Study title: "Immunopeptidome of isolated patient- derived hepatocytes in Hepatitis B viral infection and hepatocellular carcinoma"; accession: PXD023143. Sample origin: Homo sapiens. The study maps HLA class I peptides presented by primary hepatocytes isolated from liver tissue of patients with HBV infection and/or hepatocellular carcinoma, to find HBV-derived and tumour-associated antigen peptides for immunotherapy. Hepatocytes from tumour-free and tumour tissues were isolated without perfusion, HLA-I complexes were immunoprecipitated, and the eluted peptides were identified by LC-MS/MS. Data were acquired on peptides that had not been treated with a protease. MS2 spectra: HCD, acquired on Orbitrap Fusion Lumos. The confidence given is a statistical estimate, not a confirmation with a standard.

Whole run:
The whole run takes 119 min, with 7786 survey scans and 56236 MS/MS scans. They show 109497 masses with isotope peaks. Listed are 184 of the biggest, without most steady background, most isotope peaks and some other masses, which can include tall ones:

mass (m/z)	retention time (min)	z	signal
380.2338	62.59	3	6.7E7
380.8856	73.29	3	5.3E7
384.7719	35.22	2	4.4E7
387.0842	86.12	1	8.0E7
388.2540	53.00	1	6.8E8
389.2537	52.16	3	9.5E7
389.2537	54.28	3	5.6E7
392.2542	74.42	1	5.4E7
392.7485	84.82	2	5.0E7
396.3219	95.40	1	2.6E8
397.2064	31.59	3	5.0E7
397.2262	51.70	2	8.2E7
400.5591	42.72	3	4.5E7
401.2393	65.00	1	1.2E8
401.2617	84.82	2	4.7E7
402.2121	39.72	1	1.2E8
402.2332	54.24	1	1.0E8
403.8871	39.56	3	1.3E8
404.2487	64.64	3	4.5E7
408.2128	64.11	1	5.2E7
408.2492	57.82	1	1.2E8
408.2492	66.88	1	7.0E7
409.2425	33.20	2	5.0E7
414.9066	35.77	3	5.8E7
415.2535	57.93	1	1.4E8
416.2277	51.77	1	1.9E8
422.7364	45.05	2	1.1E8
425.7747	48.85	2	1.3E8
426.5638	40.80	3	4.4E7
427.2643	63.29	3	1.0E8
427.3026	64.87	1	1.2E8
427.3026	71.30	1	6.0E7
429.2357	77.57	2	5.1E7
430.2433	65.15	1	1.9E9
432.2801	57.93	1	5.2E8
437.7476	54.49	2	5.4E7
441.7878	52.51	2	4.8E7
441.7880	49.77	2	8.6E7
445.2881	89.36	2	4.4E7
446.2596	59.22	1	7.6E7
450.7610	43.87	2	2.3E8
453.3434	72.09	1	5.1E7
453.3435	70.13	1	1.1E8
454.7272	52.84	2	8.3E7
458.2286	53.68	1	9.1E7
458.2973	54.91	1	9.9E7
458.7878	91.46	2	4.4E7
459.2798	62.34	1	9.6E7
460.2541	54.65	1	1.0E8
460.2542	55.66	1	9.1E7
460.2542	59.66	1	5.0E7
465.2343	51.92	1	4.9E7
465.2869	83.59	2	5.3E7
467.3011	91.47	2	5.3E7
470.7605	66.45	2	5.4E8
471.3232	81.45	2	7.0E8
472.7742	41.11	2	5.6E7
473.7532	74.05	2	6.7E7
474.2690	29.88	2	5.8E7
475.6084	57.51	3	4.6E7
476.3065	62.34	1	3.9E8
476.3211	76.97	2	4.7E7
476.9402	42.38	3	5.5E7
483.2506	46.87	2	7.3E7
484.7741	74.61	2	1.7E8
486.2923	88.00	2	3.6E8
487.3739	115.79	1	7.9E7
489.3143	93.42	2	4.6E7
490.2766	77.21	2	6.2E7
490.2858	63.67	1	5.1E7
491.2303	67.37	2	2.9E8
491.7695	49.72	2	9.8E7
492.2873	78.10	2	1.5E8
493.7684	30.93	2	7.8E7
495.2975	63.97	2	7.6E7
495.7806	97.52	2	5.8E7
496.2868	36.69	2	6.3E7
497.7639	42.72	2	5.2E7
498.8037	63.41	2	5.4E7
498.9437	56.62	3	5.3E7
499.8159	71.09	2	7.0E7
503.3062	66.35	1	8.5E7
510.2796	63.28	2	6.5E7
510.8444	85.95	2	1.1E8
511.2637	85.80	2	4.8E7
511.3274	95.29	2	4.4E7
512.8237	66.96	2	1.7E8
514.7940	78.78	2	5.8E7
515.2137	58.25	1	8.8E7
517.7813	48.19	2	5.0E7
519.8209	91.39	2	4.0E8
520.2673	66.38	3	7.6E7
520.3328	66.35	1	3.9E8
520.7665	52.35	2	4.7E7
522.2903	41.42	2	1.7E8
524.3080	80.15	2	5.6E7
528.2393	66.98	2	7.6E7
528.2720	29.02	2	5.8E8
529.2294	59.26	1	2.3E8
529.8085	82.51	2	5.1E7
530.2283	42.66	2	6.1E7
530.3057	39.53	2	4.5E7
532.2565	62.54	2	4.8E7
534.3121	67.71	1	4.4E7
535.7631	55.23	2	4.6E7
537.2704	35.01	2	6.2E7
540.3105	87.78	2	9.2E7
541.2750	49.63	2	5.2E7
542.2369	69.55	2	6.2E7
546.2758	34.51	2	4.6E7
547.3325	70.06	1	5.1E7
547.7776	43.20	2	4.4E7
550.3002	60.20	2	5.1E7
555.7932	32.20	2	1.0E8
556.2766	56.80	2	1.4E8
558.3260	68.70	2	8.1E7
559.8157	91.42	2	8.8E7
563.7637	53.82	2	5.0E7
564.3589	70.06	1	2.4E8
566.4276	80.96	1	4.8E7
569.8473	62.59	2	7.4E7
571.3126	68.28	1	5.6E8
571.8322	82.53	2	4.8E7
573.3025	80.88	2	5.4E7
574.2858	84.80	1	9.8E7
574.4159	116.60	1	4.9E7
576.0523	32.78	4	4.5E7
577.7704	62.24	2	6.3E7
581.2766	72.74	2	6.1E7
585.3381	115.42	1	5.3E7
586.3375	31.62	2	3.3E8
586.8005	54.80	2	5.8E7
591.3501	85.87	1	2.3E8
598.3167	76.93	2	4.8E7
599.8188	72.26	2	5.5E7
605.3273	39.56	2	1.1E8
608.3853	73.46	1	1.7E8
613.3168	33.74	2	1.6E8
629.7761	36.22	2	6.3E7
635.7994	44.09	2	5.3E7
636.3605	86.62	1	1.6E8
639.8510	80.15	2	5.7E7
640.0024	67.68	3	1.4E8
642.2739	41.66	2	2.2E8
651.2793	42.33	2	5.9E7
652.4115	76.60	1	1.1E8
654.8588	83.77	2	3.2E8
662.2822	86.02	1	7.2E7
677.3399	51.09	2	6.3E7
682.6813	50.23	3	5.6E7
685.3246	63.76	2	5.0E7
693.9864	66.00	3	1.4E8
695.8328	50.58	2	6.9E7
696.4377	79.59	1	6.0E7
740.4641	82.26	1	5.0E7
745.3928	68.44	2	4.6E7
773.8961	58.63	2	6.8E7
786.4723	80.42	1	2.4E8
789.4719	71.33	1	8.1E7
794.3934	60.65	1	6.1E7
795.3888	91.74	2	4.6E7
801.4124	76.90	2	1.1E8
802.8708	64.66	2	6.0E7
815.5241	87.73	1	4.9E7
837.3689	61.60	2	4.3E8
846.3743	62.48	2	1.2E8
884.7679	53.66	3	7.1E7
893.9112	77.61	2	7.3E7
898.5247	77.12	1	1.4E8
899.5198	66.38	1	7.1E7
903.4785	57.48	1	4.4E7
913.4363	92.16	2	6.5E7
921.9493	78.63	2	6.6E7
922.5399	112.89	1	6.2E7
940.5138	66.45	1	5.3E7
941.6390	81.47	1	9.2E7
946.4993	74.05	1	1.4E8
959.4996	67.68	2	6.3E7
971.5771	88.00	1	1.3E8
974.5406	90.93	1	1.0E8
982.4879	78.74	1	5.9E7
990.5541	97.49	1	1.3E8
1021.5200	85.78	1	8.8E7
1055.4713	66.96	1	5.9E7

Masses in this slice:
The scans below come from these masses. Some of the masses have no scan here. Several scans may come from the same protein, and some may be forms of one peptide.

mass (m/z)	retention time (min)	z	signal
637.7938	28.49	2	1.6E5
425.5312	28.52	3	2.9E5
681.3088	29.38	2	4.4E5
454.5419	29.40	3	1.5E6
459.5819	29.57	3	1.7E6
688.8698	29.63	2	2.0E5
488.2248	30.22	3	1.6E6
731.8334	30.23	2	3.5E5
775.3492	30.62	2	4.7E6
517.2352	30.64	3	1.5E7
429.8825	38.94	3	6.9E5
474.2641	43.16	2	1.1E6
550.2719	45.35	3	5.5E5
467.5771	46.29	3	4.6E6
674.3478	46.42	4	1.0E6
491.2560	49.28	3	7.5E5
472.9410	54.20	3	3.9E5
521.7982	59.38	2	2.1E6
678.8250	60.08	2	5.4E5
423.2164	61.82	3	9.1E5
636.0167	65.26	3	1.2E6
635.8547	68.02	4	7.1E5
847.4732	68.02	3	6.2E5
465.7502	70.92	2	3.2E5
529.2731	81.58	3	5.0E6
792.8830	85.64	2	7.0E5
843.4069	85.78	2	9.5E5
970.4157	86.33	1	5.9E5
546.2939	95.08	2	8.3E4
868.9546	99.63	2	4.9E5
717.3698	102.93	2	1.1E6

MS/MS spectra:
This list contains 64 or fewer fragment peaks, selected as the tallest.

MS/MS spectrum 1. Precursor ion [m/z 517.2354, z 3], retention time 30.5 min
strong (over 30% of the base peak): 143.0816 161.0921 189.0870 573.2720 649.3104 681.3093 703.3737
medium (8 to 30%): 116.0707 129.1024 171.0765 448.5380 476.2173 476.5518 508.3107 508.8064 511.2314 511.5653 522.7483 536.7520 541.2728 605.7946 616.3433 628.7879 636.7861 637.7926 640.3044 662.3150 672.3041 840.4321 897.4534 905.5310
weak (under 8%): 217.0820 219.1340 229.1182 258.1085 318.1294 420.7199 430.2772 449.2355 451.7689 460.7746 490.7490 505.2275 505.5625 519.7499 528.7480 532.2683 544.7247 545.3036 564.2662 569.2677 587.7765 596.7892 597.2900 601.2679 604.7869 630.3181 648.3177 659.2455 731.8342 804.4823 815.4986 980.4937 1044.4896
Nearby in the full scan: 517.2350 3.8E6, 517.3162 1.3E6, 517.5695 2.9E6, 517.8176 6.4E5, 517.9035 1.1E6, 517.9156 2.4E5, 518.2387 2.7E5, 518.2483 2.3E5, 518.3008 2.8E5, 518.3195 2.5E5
Annotation: 143.0816 y2-18; 161.0921 y2; 171.0765 b2-18; 189.0870 b2; 217.0820 SE internal; 258.1085 b3-18; 318.1294 TSE internal; 420.7199 y8^2; 430.2772 y4; 449.2355 y9^2; 490.7490 y10-64^2; 511.2314 precursor-18^3; 511.5653 precursor-17^3; 522.7483 y10^2; 541.2728 y11-64^2; 545.3036 y5; 564.2662 y11-18^2; 573.2720 y11^2; 605.7946 y12-64^2; 616.3433 y6; 628.7879 y12-18^2; 637.7926 y12^2; 649.3104 y13-64^2; 672.3041 y13-18^2; 681.3093 y13^2; 703.3737 y7; 731.8342 y14^2; 840.4321 y8; 897.4534 y9; 980.4937 y10-64; 1044.4896 y10
Leading candidate: STSETM[Oxidation]GHSADRLAA
Conf.: 99%
From: Trifunctional enzyme subunit beta, mitochondrial (HADHB, P55084)

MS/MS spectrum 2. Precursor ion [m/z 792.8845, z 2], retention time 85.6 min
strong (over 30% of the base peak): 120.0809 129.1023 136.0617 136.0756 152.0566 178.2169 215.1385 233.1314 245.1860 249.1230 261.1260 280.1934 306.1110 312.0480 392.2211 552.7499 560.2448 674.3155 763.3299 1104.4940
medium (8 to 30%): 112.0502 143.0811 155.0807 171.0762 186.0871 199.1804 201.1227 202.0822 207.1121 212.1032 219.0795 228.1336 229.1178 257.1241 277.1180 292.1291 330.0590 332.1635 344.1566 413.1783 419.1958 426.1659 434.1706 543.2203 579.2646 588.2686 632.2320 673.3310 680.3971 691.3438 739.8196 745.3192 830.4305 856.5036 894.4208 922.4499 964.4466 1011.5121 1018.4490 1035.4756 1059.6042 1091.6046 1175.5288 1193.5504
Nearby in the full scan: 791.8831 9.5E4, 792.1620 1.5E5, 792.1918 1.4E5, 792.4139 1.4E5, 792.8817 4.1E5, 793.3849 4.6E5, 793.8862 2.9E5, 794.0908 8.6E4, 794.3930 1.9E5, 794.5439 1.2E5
Annotation: 120.0809 imm F; 143.0811 b2; 245.1860 y2; 257.1241 b3; 306.1110 SAM[Oxidation] internal; 332.1635 AM[Oxidation]L internal; 344.1566 b4; 392.2211 y3; 413.1783 b5-18; 419.1958 SAM[Oxidation]L internal; 560.2448 b6-18; 673.3310 b7-18; 674.3155 b7-17; 691.3438 b7; 830.4305 y9-64; 894.4208 y9; 964.4466 b10; 1018.4490 b11-17; 1035.4756 b11; 1104.4940 b12-18; 1175.5288 b13-18; 1193.5504 b13
Leading candidate: AANSSFLTDGASAM[Oxidation]LI
Conf.: 99%
From: Trifunctional enzyme subunit beta, mitochondrial (HADHB, P55084)

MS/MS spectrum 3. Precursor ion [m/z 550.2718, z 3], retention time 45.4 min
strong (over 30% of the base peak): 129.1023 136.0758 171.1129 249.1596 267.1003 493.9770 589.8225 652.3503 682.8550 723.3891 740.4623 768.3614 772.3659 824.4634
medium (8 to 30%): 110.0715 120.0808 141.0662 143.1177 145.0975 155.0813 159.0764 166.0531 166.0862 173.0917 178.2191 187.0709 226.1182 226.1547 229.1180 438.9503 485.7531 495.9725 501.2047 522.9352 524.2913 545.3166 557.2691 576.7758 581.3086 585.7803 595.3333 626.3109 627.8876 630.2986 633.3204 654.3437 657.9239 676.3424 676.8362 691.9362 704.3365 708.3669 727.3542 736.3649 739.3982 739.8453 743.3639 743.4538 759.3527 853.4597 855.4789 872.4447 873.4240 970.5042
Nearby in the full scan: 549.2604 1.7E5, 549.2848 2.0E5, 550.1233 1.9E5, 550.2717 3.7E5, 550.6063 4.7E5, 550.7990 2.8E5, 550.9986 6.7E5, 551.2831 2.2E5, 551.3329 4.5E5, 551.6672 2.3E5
Annotation: 110.0715 imm H; 120.0808 imm F; 143.1177 a2; 166.0531 y1; 171.1129 b2; 267.1003 y2; 633.3204 b13-18^2; 682.8550 b14-18^2; 704.3365 y13^2; 708.3669 y7-64; 736.3649 y15-64^2; 739.8453 y14^2; 768.3614 y15^2; 772.3659 y7
Leading candidate: LGAGFSDKTPAHTVTM[Oxidation]
Conf.: 90%
From: Trifunctional enzyme subunit beta, mitochondrial (HADHB, P55084)

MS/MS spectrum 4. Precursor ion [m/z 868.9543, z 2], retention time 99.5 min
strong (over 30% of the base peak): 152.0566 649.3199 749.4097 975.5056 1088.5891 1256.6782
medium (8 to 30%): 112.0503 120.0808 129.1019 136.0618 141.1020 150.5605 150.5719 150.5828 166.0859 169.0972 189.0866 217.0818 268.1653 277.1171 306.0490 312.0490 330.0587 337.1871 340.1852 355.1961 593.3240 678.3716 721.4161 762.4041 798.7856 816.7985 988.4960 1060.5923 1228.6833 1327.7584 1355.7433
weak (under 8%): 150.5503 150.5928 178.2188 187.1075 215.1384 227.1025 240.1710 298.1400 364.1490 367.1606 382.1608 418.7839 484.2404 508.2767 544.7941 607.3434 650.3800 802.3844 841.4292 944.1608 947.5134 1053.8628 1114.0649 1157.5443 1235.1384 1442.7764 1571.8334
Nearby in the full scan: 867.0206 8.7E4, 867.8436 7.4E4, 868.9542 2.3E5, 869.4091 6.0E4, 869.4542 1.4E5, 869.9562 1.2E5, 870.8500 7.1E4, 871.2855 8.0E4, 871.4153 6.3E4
Annotation: 120.0808 imm F; 141.1020 AP-28 internal; 166.0859 y1; 169.0972 AP internal; 187.1075 VS internal; 189.0866 SE-28 internal; 217.0818 SE internal; 227.1025 PE internal; 268.1653 PAV internal; 277.1171 y2-18; 298.1400 APE internal; 340.1852 PEL internal; 355.1961 PAVS internal; 364.1490 y3-18; 382.1608 y3; 484.2404 PAVSE internal; 508.2767 PELPA internal; 544.7941 b9^2; 593.3240 b10^2; 607.3434 PELPAV internal; 649.3199 y6; 650.3800 a5; 678.3716 b5; 721.4161 a6; 749.4097 b6; 762.4041 y7; 947.5134 a8; 975.5056 b8; 988.4960 y9; 1060.5923 a9; 1088.5891 b9; 1228.6833 a11; 1256.6782 b11; 1327.7584 a12; 1355.7433 b12; 1442.7764 b13; 1571.8334 b14
Leading candidate: RFNFLAPELPAVSEF
Conf.: 99%
From: Trifunctional enzyme subunit beta, mitochondrial (HADHB, P55084)

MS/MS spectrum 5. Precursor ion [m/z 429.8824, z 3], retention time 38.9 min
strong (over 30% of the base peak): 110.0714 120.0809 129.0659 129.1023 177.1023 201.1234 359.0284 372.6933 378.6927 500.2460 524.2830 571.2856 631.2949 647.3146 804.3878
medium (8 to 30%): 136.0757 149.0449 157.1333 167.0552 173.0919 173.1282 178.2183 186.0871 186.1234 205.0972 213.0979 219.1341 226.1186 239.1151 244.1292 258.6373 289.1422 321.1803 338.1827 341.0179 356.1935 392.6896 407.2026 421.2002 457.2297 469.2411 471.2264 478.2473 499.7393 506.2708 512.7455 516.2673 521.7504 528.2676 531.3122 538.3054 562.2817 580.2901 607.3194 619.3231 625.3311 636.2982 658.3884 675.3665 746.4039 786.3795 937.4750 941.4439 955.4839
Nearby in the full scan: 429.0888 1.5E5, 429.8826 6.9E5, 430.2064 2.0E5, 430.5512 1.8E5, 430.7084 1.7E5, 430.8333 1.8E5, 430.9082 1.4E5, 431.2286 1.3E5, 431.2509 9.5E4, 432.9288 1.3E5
Annotation: 110.0714 imm H; 120.0809 imm F; 129.0659 b2; 186.0871 b3; 201.1234 y2-18; 219.1341 y2; 338.1827 y3-18; 356.1935 y3; 407.2026 TPAH internal; 469.2411 y9-18^2; 478.2473 y9^2; 506.2708 y5-18; 524.2830 y5; 571.2856 y11-18^2; 580.2901 y11^2; 607.3194 y6-18; 625.3311 y6; 937.4750 y9-18; 955.4839 y9
Leading candidate: GAGFSDKTPAHTV
Conf.: 99%
From: Trifunctional enzyme subunit beta, mitochondrial (HADHB, P55084)

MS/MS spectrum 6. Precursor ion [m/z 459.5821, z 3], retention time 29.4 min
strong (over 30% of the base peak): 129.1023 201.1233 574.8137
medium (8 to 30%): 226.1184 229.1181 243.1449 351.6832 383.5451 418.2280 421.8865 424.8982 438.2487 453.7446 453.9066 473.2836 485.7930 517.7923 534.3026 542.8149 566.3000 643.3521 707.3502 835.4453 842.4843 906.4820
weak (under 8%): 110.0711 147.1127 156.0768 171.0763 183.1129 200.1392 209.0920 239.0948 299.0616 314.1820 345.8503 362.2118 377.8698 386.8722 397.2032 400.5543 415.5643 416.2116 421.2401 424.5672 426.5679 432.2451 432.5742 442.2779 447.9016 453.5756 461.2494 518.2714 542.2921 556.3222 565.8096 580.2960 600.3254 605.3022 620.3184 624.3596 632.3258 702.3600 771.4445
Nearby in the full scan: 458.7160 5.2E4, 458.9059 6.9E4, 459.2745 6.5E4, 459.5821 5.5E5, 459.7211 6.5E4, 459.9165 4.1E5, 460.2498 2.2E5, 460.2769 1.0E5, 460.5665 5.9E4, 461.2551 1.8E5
Annotation: 200.1392 KA internal; 201.1233 a2; 229.1181 b2; 243.1449 NK internal; 314.1820 NKA internal; 383.5451 y10^3; 418.2280 y7^2; 421.2401 y11^3; 438.2487 precursor-64^3; 442.2779 NKAK internal; 453.5756 precursor-18^3; 453.7446 y8^2; 453.9066 precursor-17^3; 473.2836 y4; 485.7930 y9-64^2; 517.7923 y9^2; 542.2921 b5; 542.8149 y10-64^2; 556.3222 y5-64; 565.8096 y10-18^2; 566.3000 y10-17^2; 574.8137 y10^2; 620.3184 y5; 643.3521 y6-64; 707.3502 y6; 771.4445 y7-64; 835.4453 y7; 842.4843 y8-64; 906.4820 y8
Leading candidate: DLNKAKSM[Oxidation]GQRL
Conf.: 99%
From: Trifunctional enzyme subunit beta, mitochondrial (HADHB, P55084)

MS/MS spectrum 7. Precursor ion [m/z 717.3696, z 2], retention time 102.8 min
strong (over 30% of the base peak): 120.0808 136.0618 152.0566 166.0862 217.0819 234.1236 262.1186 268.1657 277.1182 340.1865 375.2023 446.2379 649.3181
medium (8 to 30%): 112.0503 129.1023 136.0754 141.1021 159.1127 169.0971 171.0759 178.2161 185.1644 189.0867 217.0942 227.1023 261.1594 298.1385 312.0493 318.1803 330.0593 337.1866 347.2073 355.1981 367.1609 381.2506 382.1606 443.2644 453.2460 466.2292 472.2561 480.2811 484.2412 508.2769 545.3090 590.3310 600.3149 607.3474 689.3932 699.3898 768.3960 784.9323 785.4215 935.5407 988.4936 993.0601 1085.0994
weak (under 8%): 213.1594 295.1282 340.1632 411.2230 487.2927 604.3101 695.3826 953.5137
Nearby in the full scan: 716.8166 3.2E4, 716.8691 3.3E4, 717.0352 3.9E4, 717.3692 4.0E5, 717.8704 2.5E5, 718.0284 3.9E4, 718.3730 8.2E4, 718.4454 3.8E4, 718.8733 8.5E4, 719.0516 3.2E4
Compared with scan 4, the neutral mass is about 303.17 Da lighter. The peaks in common include that scan's y1, y3, y6 and y9. Moved by the same mass: that scan's b5 to 375.2023 (b3 here), b6 to 446.2379 (b4 here), b9 to 785.4215 (b7 here), b11 to 953.5137 (b9 here).
Annotation: 120.0808 imm F; 141.1021 AP-28 internal; 166.0862 y1; 169.0971 AP internal; 189.0867 SE-28 internal; 217.0819 SE internal; 227.1023 PE internal; 234.1236 a2; 261.1594 FL internal; 262.1186 b2; 268.1657 PAV internal; 277.1182 y2-18; 295.1282 y2; 298.1385 APE internal; 340.1865 PEL internal; 347.2073 a3; 355.1981 PAVS internal; 375.2023 b3; 381.2506 LPAV internal; 382.1606 y3; 411.2230 LAPE internal; 446.2379 b4; 484.2412 PAVSE internal; 508.2769 PELPA internal; 607.3474 PELPAV internal; 649.3181 y6; 768.3960 b7-17; 785.4215 b7; 953.5137 b9; 988.4936 y9
Leading candidate: NFLAPELPAVSEF
Conf.: 99%
From: Trifunctional enzyme subunit beta, mitochondrial (HADHB, P55084)

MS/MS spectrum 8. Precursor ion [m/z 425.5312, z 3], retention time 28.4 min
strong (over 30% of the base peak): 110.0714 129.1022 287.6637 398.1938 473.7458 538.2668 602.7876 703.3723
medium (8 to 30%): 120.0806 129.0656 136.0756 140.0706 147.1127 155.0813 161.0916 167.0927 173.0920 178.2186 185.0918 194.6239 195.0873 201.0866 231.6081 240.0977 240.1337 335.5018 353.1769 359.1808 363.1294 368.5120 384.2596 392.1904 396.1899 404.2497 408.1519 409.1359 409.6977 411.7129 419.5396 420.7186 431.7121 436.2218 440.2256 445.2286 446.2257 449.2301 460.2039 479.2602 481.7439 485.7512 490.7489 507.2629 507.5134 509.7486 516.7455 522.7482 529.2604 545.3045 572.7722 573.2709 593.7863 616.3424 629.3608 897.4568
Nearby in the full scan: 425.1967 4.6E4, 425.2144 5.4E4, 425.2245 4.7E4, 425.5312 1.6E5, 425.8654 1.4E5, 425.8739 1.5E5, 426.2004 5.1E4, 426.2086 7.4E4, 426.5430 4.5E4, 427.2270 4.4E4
Compared with scan 1, the neutral mass is about 275.11 Da lighter. Recurring here: scan 1's y5, y6, y7, y8^2, y9, y9^2, y10^2 and y11^2.
Annotation: 110.0714 imm H; 161.0916 y2; 411.7129 y8-18^2; 420.7186 y8^2; 440.2256 y9-18^2; 449.2301 y9^2; 490.7489 y10-64^2; 522.7482 y10^2; 545.3045 y5; 573.2709 y11^2; 616.3424 y6; 703.3723 y7; 897.4568 y9
Leading candidate: ETM[Oxidation]GHSADRLAA
Conf.: 99%
From: Trifunctional enzyme subunit beta, mitochondrial (HADHB, P55084)

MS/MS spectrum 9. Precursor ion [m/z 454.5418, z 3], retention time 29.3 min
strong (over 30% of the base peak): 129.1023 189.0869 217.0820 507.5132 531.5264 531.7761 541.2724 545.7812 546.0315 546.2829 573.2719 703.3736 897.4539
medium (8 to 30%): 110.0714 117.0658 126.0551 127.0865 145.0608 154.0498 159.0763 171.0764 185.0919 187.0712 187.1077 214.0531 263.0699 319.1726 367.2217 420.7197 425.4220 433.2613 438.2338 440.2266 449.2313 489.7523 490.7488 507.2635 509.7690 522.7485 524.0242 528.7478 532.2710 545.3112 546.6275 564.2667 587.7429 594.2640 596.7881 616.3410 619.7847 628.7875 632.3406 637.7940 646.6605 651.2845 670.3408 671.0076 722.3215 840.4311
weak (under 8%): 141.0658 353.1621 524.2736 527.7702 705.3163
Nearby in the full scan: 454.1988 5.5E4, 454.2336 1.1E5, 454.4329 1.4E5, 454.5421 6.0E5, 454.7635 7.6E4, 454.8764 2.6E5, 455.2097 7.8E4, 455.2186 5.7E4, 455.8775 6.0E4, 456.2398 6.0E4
Against scan 8, this peptide measures about 87.03 Da heavier. Recurring here: scan 8's y6, y7, y8^2, y9, y9^2, y10^2 and y11^2.
Annotation: 110.0714 imm H; 141.0658 SA-18 internal; 159.0763 SA internal; 187.0712 AD internal; 189.0869 a2; 217.0820 b2; 420.7197 y8^2; 440.2266 y9-18^2; 449.2313 y9^2; 490.7488 y10-64^2; 522.7485 y10^2; 541.2724 y11-64^2; 564.2667 y11-18^2; 573.2719 y11^2; 616.3410 y6; 628.7875 y12-18^2; 637.7940 y12^2; 703.3736 y7; 840.4311 y8; 897.4539 y9
Leading candidate: SETM[Oxidation]GHSADRLAA
Conf.: 99%
From: Trifunctional enzyme subunit beta, mitochondrial (HADHB, P55084)

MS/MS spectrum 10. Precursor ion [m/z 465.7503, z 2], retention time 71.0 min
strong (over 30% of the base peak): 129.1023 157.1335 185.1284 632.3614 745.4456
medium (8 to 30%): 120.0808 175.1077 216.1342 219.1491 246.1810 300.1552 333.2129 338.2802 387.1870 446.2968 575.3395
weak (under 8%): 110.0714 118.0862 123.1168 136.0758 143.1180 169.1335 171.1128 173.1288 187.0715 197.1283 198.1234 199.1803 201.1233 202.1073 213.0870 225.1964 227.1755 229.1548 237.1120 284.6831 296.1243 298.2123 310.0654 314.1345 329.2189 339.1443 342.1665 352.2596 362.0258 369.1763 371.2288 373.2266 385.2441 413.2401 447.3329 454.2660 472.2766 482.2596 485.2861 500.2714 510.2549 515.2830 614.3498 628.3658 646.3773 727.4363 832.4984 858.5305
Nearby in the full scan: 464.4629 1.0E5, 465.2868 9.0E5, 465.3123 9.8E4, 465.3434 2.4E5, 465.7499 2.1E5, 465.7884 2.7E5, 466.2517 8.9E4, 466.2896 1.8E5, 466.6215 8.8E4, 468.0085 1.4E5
Annotation: 118.0862 y1; 120.0808 imm F; 175.1077 y2; 219.1491 a2; 371.2288 y4; 454.2660 y5-18; 472.2766 y5
Leading candidate: FVPDTPVGV
Conf.: 90%
From: IQ motif and SEC7 domain-containing protein 1 (IQSEC1, Q6DN90)
Probable second peptide in the scan: ALLGELSKV, charge 2, m/z 465.29; its peaks: 185.1284 b2; 246.1810 y2; 298.2123 b3; 333.2129 y3; 446.2968 y4; 575.3395 y5; 632.3614 y6; 745.4456 y7; 858.5305 y8

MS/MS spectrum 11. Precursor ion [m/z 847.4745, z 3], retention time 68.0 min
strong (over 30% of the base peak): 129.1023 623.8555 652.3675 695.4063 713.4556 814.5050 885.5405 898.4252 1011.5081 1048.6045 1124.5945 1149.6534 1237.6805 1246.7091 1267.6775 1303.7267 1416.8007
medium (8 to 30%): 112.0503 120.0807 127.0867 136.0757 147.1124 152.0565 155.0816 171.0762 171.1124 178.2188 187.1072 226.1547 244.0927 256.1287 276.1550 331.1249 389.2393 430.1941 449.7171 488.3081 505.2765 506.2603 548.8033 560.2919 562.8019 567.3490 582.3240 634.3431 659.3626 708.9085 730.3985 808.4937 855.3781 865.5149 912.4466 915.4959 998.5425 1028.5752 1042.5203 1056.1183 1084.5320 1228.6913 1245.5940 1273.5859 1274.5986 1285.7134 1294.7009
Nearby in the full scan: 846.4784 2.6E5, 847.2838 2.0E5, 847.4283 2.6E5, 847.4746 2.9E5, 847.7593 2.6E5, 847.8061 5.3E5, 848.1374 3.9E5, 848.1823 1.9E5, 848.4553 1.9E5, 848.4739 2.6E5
Annotation: 127.0867 GP-28 internal; 129.1023 y1-18; 136.0757 imm Y; 147.1124 y1; 155.0816 GP internal; 171.1124 LG internal; 187.1072 b2; 226.1547 PK internal; 244.0927 QD internal; 256.1287 GPT internal; 276.1550 y2; 331.1249 SQD internal; 389.2393 y3; 430.1941 b4; 449.7171 b8^2; 488.3081 y4; 506.2603 b9^2; 562.8019 b10^2; 567.3490 PKVLE internal; 582.3240 PKDQL internal; 623.8555 y11^2; 652.3675 y12^2; 695.4063 PKDQLL internal; 708.9085 y13^2; 713.4556 y6; 814.5050 y7; 885.5405 y8; 898.4252 b8; 1011.5081 b9; 1048.6045 y9; 1056.1183 y19^2; 1124.5945 b10; 1149.6534 y10; 1228.6913 y11-18; 1237.6805 b11; 1246.7091 y11; 1285.7134 y12-18; 1294.7009 b12; 1303.7267 y12; 1416.8007 y13
Leading candidate: VSQDPKDQLLLGPTYATPKVLEK
Conf.: 99%
From: Trifunctional enzyme subunit beta, mitochondrial (HADHB, P55084)

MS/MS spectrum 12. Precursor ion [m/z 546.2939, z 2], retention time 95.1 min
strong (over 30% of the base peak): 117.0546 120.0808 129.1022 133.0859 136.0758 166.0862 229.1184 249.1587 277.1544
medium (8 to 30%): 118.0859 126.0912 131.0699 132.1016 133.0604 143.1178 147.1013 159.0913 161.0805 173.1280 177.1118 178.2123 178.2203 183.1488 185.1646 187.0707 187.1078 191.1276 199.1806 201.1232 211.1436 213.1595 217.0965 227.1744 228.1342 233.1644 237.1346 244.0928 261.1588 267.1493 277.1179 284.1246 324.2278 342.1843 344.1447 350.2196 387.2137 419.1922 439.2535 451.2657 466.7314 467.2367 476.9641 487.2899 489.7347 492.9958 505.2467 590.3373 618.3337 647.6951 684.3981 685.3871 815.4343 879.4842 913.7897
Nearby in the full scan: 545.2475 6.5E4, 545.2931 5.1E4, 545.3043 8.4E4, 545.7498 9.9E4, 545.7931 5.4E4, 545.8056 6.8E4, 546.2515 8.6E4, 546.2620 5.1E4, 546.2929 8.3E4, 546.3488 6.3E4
Annotation: 118.0859 y1; 136.0758 imm Y; 228.1342 y2-18; 229.1184 y2-17; 249.1587 a2; 277.1544 b2; 324.2278 PII internal; 342.1843 LMP internal; 344.1447 y3-17; 439.2535 PIID internal; 505.2467 b4; 590.3373 a5; 618.3337 b5; 684.3981 y6; 815.4343 y7
Leading candidate: YLMPIIDQV
Conf.: 99%
From: TBC1 domain family member 20 (TBC1D20, Q96BZ9)

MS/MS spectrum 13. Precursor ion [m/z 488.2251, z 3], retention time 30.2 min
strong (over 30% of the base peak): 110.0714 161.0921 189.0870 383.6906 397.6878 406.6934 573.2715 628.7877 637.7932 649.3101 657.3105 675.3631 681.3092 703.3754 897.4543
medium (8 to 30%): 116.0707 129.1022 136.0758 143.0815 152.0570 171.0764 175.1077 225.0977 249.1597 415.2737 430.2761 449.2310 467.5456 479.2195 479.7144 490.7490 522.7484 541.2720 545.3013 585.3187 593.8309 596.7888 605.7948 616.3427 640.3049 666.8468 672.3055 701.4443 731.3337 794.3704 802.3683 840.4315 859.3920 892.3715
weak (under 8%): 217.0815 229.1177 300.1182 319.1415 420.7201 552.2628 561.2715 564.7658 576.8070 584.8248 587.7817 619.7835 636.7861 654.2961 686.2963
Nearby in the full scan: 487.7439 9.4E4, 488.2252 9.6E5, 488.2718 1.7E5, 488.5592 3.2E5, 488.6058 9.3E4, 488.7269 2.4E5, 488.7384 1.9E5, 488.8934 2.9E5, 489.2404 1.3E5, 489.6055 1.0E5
Against scan 1, this peptide measures about 87.03 Da lighter. Shared peaks include that scan's y8, y8^2, y9, y9^2, y10^2, y11^2, y12^2 and y13^2.
Annotation: 110.0714 imm H; 143.0815 y2-18; 161.0921 y2; 171.0764 b2-18; 189.0870 b2; 300.1182 b3-18; 420.7201 y8^2; 430.2761 y4; 449.2310 y9^2; 490.7490 y10-64^2; 522.7484 y10^2; 541.2720 y11-64^2; 545.3013 y5; 573.2715 y11^2; 605.7948 y12-64^2; 616.3427 y6; 628.7877 y12-18^2; 637.7932 y12^2; 649.3101 y13-64^2; 672.3055 y13-18^2; 681.3092 y13^2; 703.3754 y7; 840.4315 y8; 897.4543 y9
Leading candidate: TSETM[Oxidation]GHSADRLAA
Conf.: 99%
From: Trifunctional enzyme subunit beta, mitochondrial (HADHB, P55084)

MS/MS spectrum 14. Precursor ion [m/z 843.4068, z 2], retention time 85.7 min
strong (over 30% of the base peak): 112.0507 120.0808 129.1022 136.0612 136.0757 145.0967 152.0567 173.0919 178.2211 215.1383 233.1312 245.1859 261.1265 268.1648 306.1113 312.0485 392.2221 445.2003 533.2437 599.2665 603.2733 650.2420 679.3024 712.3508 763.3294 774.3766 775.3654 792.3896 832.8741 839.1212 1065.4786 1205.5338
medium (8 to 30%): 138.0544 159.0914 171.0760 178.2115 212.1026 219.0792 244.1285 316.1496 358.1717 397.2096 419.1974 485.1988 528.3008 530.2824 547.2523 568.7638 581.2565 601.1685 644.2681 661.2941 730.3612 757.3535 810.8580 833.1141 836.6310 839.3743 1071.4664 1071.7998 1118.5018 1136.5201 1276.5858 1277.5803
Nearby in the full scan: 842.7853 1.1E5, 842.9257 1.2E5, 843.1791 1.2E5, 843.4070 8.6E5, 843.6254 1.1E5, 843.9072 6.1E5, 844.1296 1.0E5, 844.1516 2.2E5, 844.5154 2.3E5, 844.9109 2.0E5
Against scan 2, this peptide measures about 101.04 Da heavier. Shared peaks include that scan's y2 and y3. Moved by the same mass: that scan's b2 to 244.1285 (b3 here), b3 to 358.1717 (b4 here), b4 to 445.2003 (b5 here), b7 to 792.3896 (b8 here), b10 to 1065.4786 (b11 here).
Annotation: 120.0808 imm F; 145.0967 a2; 173.0919 b2; 244.1285 b3; 245.1859 y2; 306.1113 SAM[Oxidation] internal; 358.1717 b4; 392.2221 y3; 419.1974 SAM[Oxidation]L internal; 445.2003 b5; 661.2941 b7-18; 679.3024 b7; 774.3766 b8-18; 775.3654 b8-17; 792.3896 b8; 1065.4786 b11; 1118.5018 b12-18; 1136.5201 b12; 1205.5338 b13-18; 1276.5858 b14-18; 1277.5803 b14-18+i
Leading candidate: TAANSSFLTDGASAM[Oxidation]LI
Conf.: 99%
From: Trifunctional enzyme subunit beta, mitochondrial (HADHB, P55084)

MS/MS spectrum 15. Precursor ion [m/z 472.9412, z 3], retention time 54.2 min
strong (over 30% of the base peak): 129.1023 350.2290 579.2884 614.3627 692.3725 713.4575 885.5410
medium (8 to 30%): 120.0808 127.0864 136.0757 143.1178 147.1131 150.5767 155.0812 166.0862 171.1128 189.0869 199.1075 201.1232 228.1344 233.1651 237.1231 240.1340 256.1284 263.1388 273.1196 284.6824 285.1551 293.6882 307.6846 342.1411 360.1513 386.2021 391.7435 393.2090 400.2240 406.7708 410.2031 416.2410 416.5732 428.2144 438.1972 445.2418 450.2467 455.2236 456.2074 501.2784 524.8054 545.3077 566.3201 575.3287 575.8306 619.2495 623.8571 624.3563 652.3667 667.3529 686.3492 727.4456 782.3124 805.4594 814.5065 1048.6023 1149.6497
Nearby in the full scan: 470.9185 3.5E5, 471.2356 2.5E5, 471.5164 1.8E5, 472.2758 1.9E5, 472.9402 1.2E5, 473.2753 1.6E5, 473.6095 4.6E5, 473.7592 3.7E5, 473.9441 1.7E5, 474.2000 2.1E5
Against scan 11, this peptide measures about 1123.60 Da lighter. Recurring here: that scan's y1, y6, y7, y8, y9, y10, y11^2 and y12^2.
Annotation: 129.1023 y1-18; 136.0757 imm Y; 143.1178 a2; 147.1131 y1; 171.1128 b2; 256.1284 GPT internal; 416.2410 y11^3; 416.5732 y11^3+i; 524.8054 y9^2; 566.3201 y10-18^2; 575.3287 y10^2; 575.8306 y10^2+i; 623.8571 y11^2; 624.3563 y11^2+i; 652.3667 y12^2; 686.3492 b7-18; 713.4575 y6; 814.5065 y7; 885.5410 y8; 1048.6023 y9; 1149.6497 y10
Leading candidate: LGPTYATPKVLEK
Conf.: 99%
From: Trifunctional enzyme subunit beta, mitochondrial (HADHB, P55084)
Probable second peptide in the scan: RTKDLIIEQRF, charge 3, m/z 473.61; its peaks: 166.0862 y1; 450.2467 y3; 501.2784 b4; 579.2884 y4; 614.3627 b5; 692.3725 y5; 727.4456 b6; 805.4594 y6

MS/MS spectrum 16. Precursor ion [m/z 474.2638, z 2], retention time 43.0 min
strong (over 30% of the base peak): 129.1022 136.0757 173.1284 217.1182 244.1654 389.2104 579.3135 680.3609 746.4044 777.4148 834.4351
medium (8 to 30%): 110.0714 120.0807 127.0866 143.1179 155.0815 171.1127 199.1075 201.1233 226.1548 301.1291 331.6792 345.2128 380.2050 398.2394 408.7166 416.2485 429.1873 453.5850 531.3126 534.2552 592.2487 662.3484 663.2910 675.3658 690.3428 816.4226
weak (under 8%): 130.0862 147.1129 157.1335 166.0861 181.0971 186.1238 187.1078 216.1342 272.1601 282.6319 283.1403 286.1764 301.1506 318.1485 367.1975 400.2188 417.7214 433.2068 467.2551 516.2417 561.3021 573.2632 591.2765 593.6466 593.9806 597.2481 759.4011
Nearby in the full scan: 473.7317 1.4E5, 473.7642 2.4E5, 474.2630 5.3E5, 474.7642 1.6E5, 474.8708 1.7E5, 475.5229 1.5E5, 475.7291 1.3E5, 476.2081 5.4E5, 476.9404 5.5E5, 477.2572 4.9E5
Relative to scan 15, this peptide measures about 469.29 Da lighter. Recurring here: scan 15's b2 and y1. Shifted by that mass: that scan's y6 to 244.1654 (y2 here), y7 to 345.2128 (y3 here), y8 to 416.2485 (y4 here), y9 to 579.3135 (y5 here), y10 to 680.3609 (y6 here).
Annotation: 127.0866 GP-28 internal; 129.1022 y1-18; 130.0862 y1-17; 136.0757 imm Y; 143.1179 a2; 147.1129 y1; 155.0815 GP internal; 171.1127 b2; 181.0971 PT-18 internal; 199.1075 PT internal; 226.1548 y2-18; 244.1654 y2; 331.6792 y6-18^2; 345.2128 y3; 380.2050 y7-18^2; 389.2104 y7^2; 398.2394 y4-18; 408.7166 y8-18^2; 416.2485 y4; 417.7214 y8^2; 433.2068 PTYA internal; 534.2552 PTYAT internal; 561.3021 y5-18; 579.3135 y5; 662.3484 y6-18; 680.3609 y6; 759.4011 y7-18; 777.4148 y7; 816.4226 y8-18; 834.4351 y8
Leading candidate: LGPTYATPK
Conf.: 99%
From: Trifunctional enzyme subunit beta, mitochondrial (HADHB, P55084)

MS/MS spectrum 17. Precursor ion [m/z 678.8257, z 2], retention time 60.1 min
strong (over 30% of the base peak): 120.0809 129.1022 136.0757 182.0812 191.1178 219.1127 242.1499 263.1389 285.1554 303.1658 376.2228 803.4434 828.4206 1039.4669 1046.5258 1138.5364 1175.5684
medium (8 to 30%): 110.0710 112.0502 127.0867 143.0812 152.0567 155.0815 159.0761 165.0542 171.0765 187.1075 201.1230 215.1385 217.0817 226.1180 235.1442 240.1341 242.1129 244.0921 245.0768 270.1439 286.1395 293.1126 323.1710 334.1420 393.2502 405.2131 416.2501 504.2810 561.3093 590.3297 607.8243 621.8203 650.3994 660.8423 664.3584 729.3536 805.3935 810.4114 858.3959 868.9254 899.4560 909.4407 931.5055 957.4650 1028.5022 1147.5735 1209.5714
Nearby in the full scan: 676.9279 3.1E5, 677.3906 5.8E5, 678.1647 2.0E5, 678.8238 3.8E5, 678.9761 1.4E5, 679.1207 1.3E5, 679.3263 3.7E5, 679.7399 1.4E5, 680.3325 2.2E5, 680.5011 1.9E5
Annotation: 120.0809 imm F; 136.0757 imm Y; 182.0812 y1; 191.1178 a2; 219.1127 b2; 293.1126 y2-18; 405.2131 b4; 561.3093 b5; 803.4434 b7; 931.5055 b8; 1039.4669 y8; 1046.5258 b9; 1138.5364 y9; 1147.5735 a10; 1175.5684 b10; 1209.5714 y10
Leading candidate: FAVSRLEQDEY
Conf.: 99%
From: Trifunctional enzyme subunit beta, mitochondrial (HADHB, P55084)

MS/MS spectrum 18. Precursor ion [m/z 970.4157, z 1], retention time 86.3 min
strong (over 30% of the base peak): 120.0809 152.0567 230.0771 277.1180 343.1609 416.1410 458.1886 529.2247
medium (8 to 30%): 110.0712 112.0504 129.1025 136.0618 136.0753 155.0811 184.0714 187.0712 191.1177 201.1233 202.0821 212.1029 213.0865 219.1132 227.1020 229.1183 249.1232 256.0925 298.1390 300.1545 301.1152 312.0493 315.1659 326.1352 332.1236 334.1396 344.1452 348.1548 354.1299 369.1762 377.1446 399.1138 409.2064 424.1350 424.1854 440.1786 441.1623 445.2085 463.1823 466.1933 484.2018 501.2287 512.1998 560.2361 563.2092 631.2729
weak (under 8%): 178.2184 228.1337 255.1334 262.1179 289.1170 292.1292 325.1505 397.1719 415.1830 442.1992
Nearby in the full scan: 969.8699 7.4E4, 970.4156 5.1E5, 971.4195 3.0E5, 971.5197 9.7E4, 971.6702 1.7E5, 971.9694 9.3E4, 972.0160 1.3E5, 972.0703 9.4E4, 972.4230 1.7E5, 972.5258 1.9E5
Annotation: 120.0809 imm F; 202.0821 a2; 230.0771 b2; 277.1180 y2-18; 300.1545 IDA internal; 315.1659 a3; 334.1396 DAF internal; 343.1609 b3; 344.1452 DID internal; 348.1548 AFE internal; 415.1830 DIDA internal; 424.1854 y3-18; 440.1786 b4-18; 441.1623 b4-17; 442.1992 y3; 458.1886 b4; 463.1823 DAFE internal; 501.2287 a5; 512.1998 b5-17; 529.2247 b5
Leading candidate: NDIDAFEF
Conf.: 95%
From: Trifunctional enzyme subunit beta, mitochondrial (HADHB, P55084)

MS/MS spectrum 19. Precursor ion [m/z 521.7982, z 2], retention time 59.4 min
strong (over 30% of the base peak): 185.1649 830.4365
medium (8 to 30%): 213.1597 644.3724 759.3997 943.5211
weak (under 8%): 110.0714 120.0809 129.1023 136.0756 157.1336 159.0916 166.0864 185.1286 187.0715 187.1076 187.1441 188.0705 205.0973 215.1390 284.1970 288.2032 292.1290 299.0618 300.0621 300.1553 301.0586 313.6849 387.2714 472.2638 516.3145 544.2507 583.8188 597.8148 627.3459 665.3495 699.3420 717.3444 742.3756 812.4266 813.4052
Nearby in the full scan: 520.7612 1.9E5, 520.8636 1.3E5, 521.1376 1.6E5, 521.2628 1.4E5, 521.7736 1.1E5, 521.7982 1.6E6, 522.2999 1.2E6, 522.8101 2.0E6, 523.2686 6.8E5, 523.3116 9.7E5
Annotation: 157.1336 LA-28 internal; 185.1286 LA internal; 185.1649 a2; 187.0715 AD internal; 213.1597 b2; 284.1970 b3; 288.2032 y2; 300.1553 LAD internal; 313.6849 y5-18^2; 387.2714 y3; 472.2638 y8^2; 516.3145 y4; 627.3459 y5-17; 644.3724 y5; 742.3756 y6-17; 759.3997 y6; 812.4266 y7-18; 813.4052 y7-17; 830.4365 y7; 943.5211 y8
Leading candidate: VLADQEVRL
Conf.: 99%
From: Regulator of G-protein signaling 14 (RGS14, O43566)

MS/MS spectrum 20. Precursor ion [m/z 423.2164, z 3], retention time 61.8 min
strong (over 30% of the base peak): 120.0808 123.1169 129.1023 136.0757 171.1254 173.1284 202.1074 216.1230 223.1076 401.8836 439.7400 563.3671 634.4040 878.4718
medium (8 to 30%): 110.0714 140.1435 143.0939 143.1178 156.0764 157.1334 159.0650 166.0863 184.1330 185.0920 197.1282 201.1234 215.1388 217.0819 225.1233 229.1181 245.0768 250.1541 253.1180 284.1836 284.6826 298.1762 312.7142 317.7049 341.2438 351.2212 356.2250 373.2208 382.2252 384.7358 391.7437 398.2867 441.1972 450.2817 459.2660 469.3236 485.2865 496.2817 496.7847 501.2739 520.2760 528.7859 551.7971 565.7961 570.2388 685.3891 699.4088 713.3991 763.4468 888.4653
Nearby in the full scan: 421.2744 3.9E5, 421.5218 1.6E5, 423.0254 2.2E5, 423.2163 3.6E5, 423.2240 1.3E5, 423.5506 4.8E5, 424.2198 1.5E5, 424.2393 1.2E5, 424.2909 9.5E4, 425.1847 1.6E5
Annotation: 120.0808 imm F; 166.0863 y1; 317.7049 y5^2; 373.2208 y6-18^2; 382.2252 y6^2; 398.2867 LRK internal; 401.8836 precursor-64^3; 439.7400 y7^2; 441.1972 b4-64; 450.2817 y3; 469.3236 ALRK internal; 496.2817 y8^2; 496.7847 y8^2+i; 551.7971 y9-18^2; 563.3671 y4; 570.2388 b5-64; 634.4040 y5; 763.4468 y6; 878.4718 y7
Leading candidate: M[Oxidation]ELDEALRKF
Conf.: 99%
From: IQ motif and SEC7 domain-containing protein 1 (IQSEC1, Q6DN90) (or a close relative)

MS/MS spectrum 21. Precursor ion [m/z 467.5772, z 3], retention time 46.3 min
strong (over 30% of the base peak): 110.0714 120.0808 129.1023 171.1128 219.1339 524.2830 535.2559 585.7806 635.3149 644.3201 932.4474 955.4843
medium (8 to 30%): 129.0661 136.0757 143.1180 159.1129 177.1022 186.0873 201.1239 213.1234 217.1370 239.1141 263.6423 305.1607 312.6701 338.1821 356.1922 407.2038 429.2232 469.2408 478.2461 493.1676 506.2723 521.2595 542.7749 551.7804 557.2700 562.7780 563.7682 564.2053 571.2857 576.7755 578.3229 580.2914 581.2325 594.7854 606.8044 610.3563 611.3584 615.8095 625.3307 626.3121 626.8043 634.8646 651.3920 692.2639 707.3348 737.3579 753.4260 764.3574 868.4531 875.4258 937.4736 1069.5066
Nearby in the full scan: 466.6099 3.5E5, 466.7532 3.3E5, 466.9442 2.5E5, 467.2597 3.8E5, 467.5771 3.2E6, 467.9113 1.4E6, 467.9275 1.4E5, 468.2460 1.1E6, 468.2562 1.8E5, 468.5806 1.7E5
Relative to scan 5, this peptide measures about 113.08 Da heavier. The peaks in common include that scan's y2, y3, y5, y6, y9, y9^2 and y11^2.
Annotation: 110.0714 imm H; 120.0808 imm F; 129.0661 GA internal; 143.1180 a2; 171.1128 b2; 186.0873 GAG internal; 201.1239 y2-18; 219.1339 y2; 239.1141 HT internal; 338.1821 y3-18; 356.1922 y3; 407.2038 TPAH internal; 469.2408 y9-18^2; 478.2461 y9^2; 506.2723 y5-18; 524.2830 y5; 542.7749 y10-18^2; 551.7804 y10^2; 571.2857 y11-18^2; 580.2914 y11^2; 606.8044 y12-18^2; 615.8095 y12^2; 625.3307 y6; 635.3149 y13-18^2; 644.3201 y13^2; 753.4260 y7; 868.4531 y8; 937.4736 y9-18; 955.4843 y9
Leading candidate: LGAGFSDKTPAHTV
Conf.: 99%
From: Trifunctional enzyme subunit beta, mitochondrial (HADHB, P55084)

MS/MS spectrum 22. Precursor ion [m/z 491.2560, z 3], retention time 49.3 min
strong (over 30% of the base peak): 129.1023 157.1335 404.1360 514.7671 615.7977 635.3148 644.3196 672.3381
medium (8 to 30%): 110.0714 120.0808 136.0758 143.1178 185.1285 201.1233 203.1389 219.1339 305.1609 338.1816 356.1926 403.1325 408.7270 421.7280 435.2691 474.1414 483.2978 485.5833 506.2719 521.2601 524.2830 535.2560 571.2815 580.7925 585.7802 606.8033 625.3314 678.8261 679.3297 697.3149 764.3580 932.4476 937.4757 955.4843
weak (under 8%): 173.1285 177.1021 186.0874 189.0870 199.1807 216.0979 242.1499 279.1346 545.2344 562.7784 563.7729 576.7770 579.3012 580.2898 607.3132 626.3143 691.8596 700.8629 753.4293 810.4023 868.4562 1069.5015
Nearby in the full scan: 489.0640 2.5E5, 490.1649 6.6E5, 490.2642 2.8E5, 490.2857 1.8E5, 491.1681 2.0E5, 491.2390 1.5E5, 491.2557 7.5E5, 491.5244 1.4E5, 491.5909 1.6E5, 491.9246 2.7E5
Against scan 21, the neutral mass is about 71.04 Da heavier. Shared peaks include that scan's y3, y5, y6, y7, y8, y9, y11^2 and y13^2. Shifted by that mass: that scan's b2 to 242.1499 (b3 here).
Annotation: 110.0714 imm H; 120.0808 imm F; 157.1335 a2; 185.1285 b2; 186.0874 GAG internal; 201.1233 y2-18; 219.1339 y2; 242.1499 b3; 338.1816 y3-18; 356.1926 y3; 485.5833 precursor-17^3; 506.2719 y5-18; 524.2830 y5; 571.2815 y11-18^2; 580.2898 y11^2; 606.8033 y12-18^2; 625.3314 y6; 635.3148 y13-18^2; 644.3196 y13^2; 691.8596 y14-18^2; 700.8629 y14^2; 753.4293 y7; 868.4562 y8; 937.4757 y9-18; 955.4843 y9
Leading candidate: ALGAGFSDKTPAHTV
Conf.: 99%
From: Trifunctional enzyme subunit beta, mitochondrial (HADHB, P55084)

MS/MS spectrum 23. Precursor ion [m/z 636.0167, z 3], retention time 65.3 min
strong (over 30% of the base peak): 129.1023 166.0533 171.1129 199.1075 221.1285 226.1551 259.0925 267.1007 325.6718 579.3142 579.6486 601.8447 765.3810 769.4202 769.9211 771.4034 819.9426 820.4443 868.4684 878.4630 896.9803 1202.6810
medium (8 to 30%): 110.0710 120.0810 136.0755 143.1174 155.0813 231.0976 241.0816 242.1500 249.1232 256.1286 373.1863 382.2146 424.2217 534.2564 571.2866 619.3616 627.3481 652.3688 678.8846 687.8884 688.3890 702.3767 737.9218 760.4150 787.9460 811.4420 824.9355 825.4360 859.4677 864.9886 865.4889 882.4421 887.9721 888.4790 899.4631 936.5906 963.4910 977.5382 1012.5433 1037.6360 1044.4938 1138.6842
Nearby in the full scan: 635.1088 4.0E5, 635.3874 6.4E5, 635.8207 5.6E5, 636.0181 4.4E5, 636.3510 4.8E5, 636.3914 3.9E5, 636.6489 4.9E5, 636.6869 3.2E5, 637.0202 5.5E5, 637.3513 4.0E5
Relative to scan 15, the neutral mass is about 489.23 Da heavier. The peaks in common include scan 15's b2. Shifted by that mass, divided by the ion's charge: scan 15's y6 to 1202.6810 (y11 here), y9^2 to 769.4202 (y14^2 here), y10^2 to 819.9426 (y15^2 here), y11^2 to 868.4684 (y16^2 here), y11^3 to 579.3142 (y16^3 here).
Annotation: 136.0755 imm Y; 143.1174 a2; 155.0813 GP internal; 166.0533 y1; 171.1129 b2; 199.1075 PT internal; 226.1551 PK internal; 242.1500 AGL internal; 256.1286 GPT internal; 267.1007 y2; 534.2564 PTYAT internal; 579.3142 y16^3; 579.6486 y16^3+i; 601.8447 y11^2; 627.3481 b12-17^2; 652.3688 y12^2; 678.8846 y13-18^2; 687.8884 y13^2; 760.4150 y14-18^2; 765.3810 y7; 769.4202 y14^2; 769.9211 y14^2+i; 787.9460 y15-64^2; 819.9426 y15^2; 820.4443 y15^2+i; 859.4677 y16-18^2; 868.4684 y16^2; 878.4630 y8; 887.9721 y17-18^2; 888.4790 y17-18^2+i; 896.9803 y17^2; 977.5382 y9; 1138.6842 y11-64; 1202.6810 y11
Leading candidate: LGPTYATPKVLEKAGLTM[Oxidation]
Conf.: 99%
From: Trifunctional enzyme subunit beta, mitochondrial (HADHB, P55084)

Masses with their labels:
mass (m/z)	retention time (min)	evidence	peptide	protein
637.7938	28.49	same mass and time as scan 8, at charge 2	ETM[Oxidation]GHSADRLAA	HADHB
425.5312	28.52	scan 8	ETM[Oxidation]GHSADRLAA	HADHB
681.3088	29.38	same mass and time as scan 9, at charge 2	SETM[Oxidation]GHSADRLAA	HADHB
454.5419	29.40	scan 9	SETM[Oxidation]GHSADRLAA	HADHB
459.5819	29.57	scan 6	DLNKAKSM[Oxidation]GQRL	HADHB
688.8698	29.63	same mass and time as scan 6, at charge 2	DLNKAKSM[Oxidation]GQRL	HADHB
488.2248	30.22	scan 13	TSETM[Oxidation]GHSADRLAA	HADHB
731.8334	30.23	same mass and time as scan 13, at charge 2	TSETM[Oxidation]GHSADRLAA	HADHB
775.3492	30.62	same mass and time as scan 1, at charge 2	STSETM[Oxidation]GHSADRLAA	HADHB
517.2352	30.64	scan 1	STSETM[Oxidation]GHSADRLAA	HADHB
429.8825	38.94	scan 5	GAGFSDKTPAHTV	HADHB
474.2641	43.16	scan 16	LGPTYATPK	HADHB
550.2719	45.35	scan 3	LGAGFSDKTPAHTVTM[Oxidation]	HADHB
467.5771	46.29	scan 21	LGAGFSDKTPAHTV	HADHB
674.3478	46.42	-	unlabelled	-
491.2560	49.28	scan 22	ALGAGFSDKTPAHTV	HADHB
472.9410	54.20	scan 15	LGPTYATPKVLEK	HADHB
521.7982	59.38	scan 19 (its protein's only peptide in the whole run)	VLADQEVRL	RGS14 (rests on one peptide)
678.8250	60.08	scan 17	FAVSRLEQDEY	HADHB
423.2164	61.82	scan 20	M[Oxidation]ELDEALRKF	IQSEC1 (or a close relative)
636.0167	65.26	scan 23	LGPTYATPKVLEKAGLTM[Oxidation]	HADHB
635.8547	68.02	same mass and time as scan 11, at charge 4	VSQDPKDQLLLGPTYATPKVLEK	HADHB
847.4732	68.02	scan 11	VSQDPKDQLLLGPTYATPKVLEK	HADHB
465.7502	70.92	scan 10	FVPDTPVGV	IQSEC1
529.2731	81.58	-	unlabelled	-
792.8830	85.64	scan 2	AANSSFLTDGASAM[Oxidation]LI	HADHB
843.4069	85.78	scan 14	TAANSSFLTDGASAM[Oxidation]LI	HADHB
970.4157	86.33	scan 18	NDIDAFEF	HADHB
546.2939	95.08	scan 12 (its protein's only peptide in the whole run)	YLMPIIDQV	TBC1D20 (rests on one peptide)
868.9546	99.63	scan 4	RFNFLAPELPAVSEF	HADHB
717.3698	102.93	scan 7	NFLAPELPAVSEF	HADHB

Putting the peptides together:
- Scans 1, 2, 3, 4, 5, 6, 7, 8, 9, 11, 13, 14, 15, 16, 17, 18, 21, 22 and 23: 19 peptides of Trifunctional enzyme subunit beta, mitochondrial (HADHB, P55084). These scans cover residues 120-136, 185-196, 203-232, 234-244, 304-320 and 343-378 of its 474 residues.
- Scans 10 and 20: 2 peptides of IQ motif and SEC7 domain-containing protein 1 (IQSEC1, Q6DN90). These scans cover residues 551-559 and 602-611 of its 963 residues. 1 of the peptides could also come from a close relative.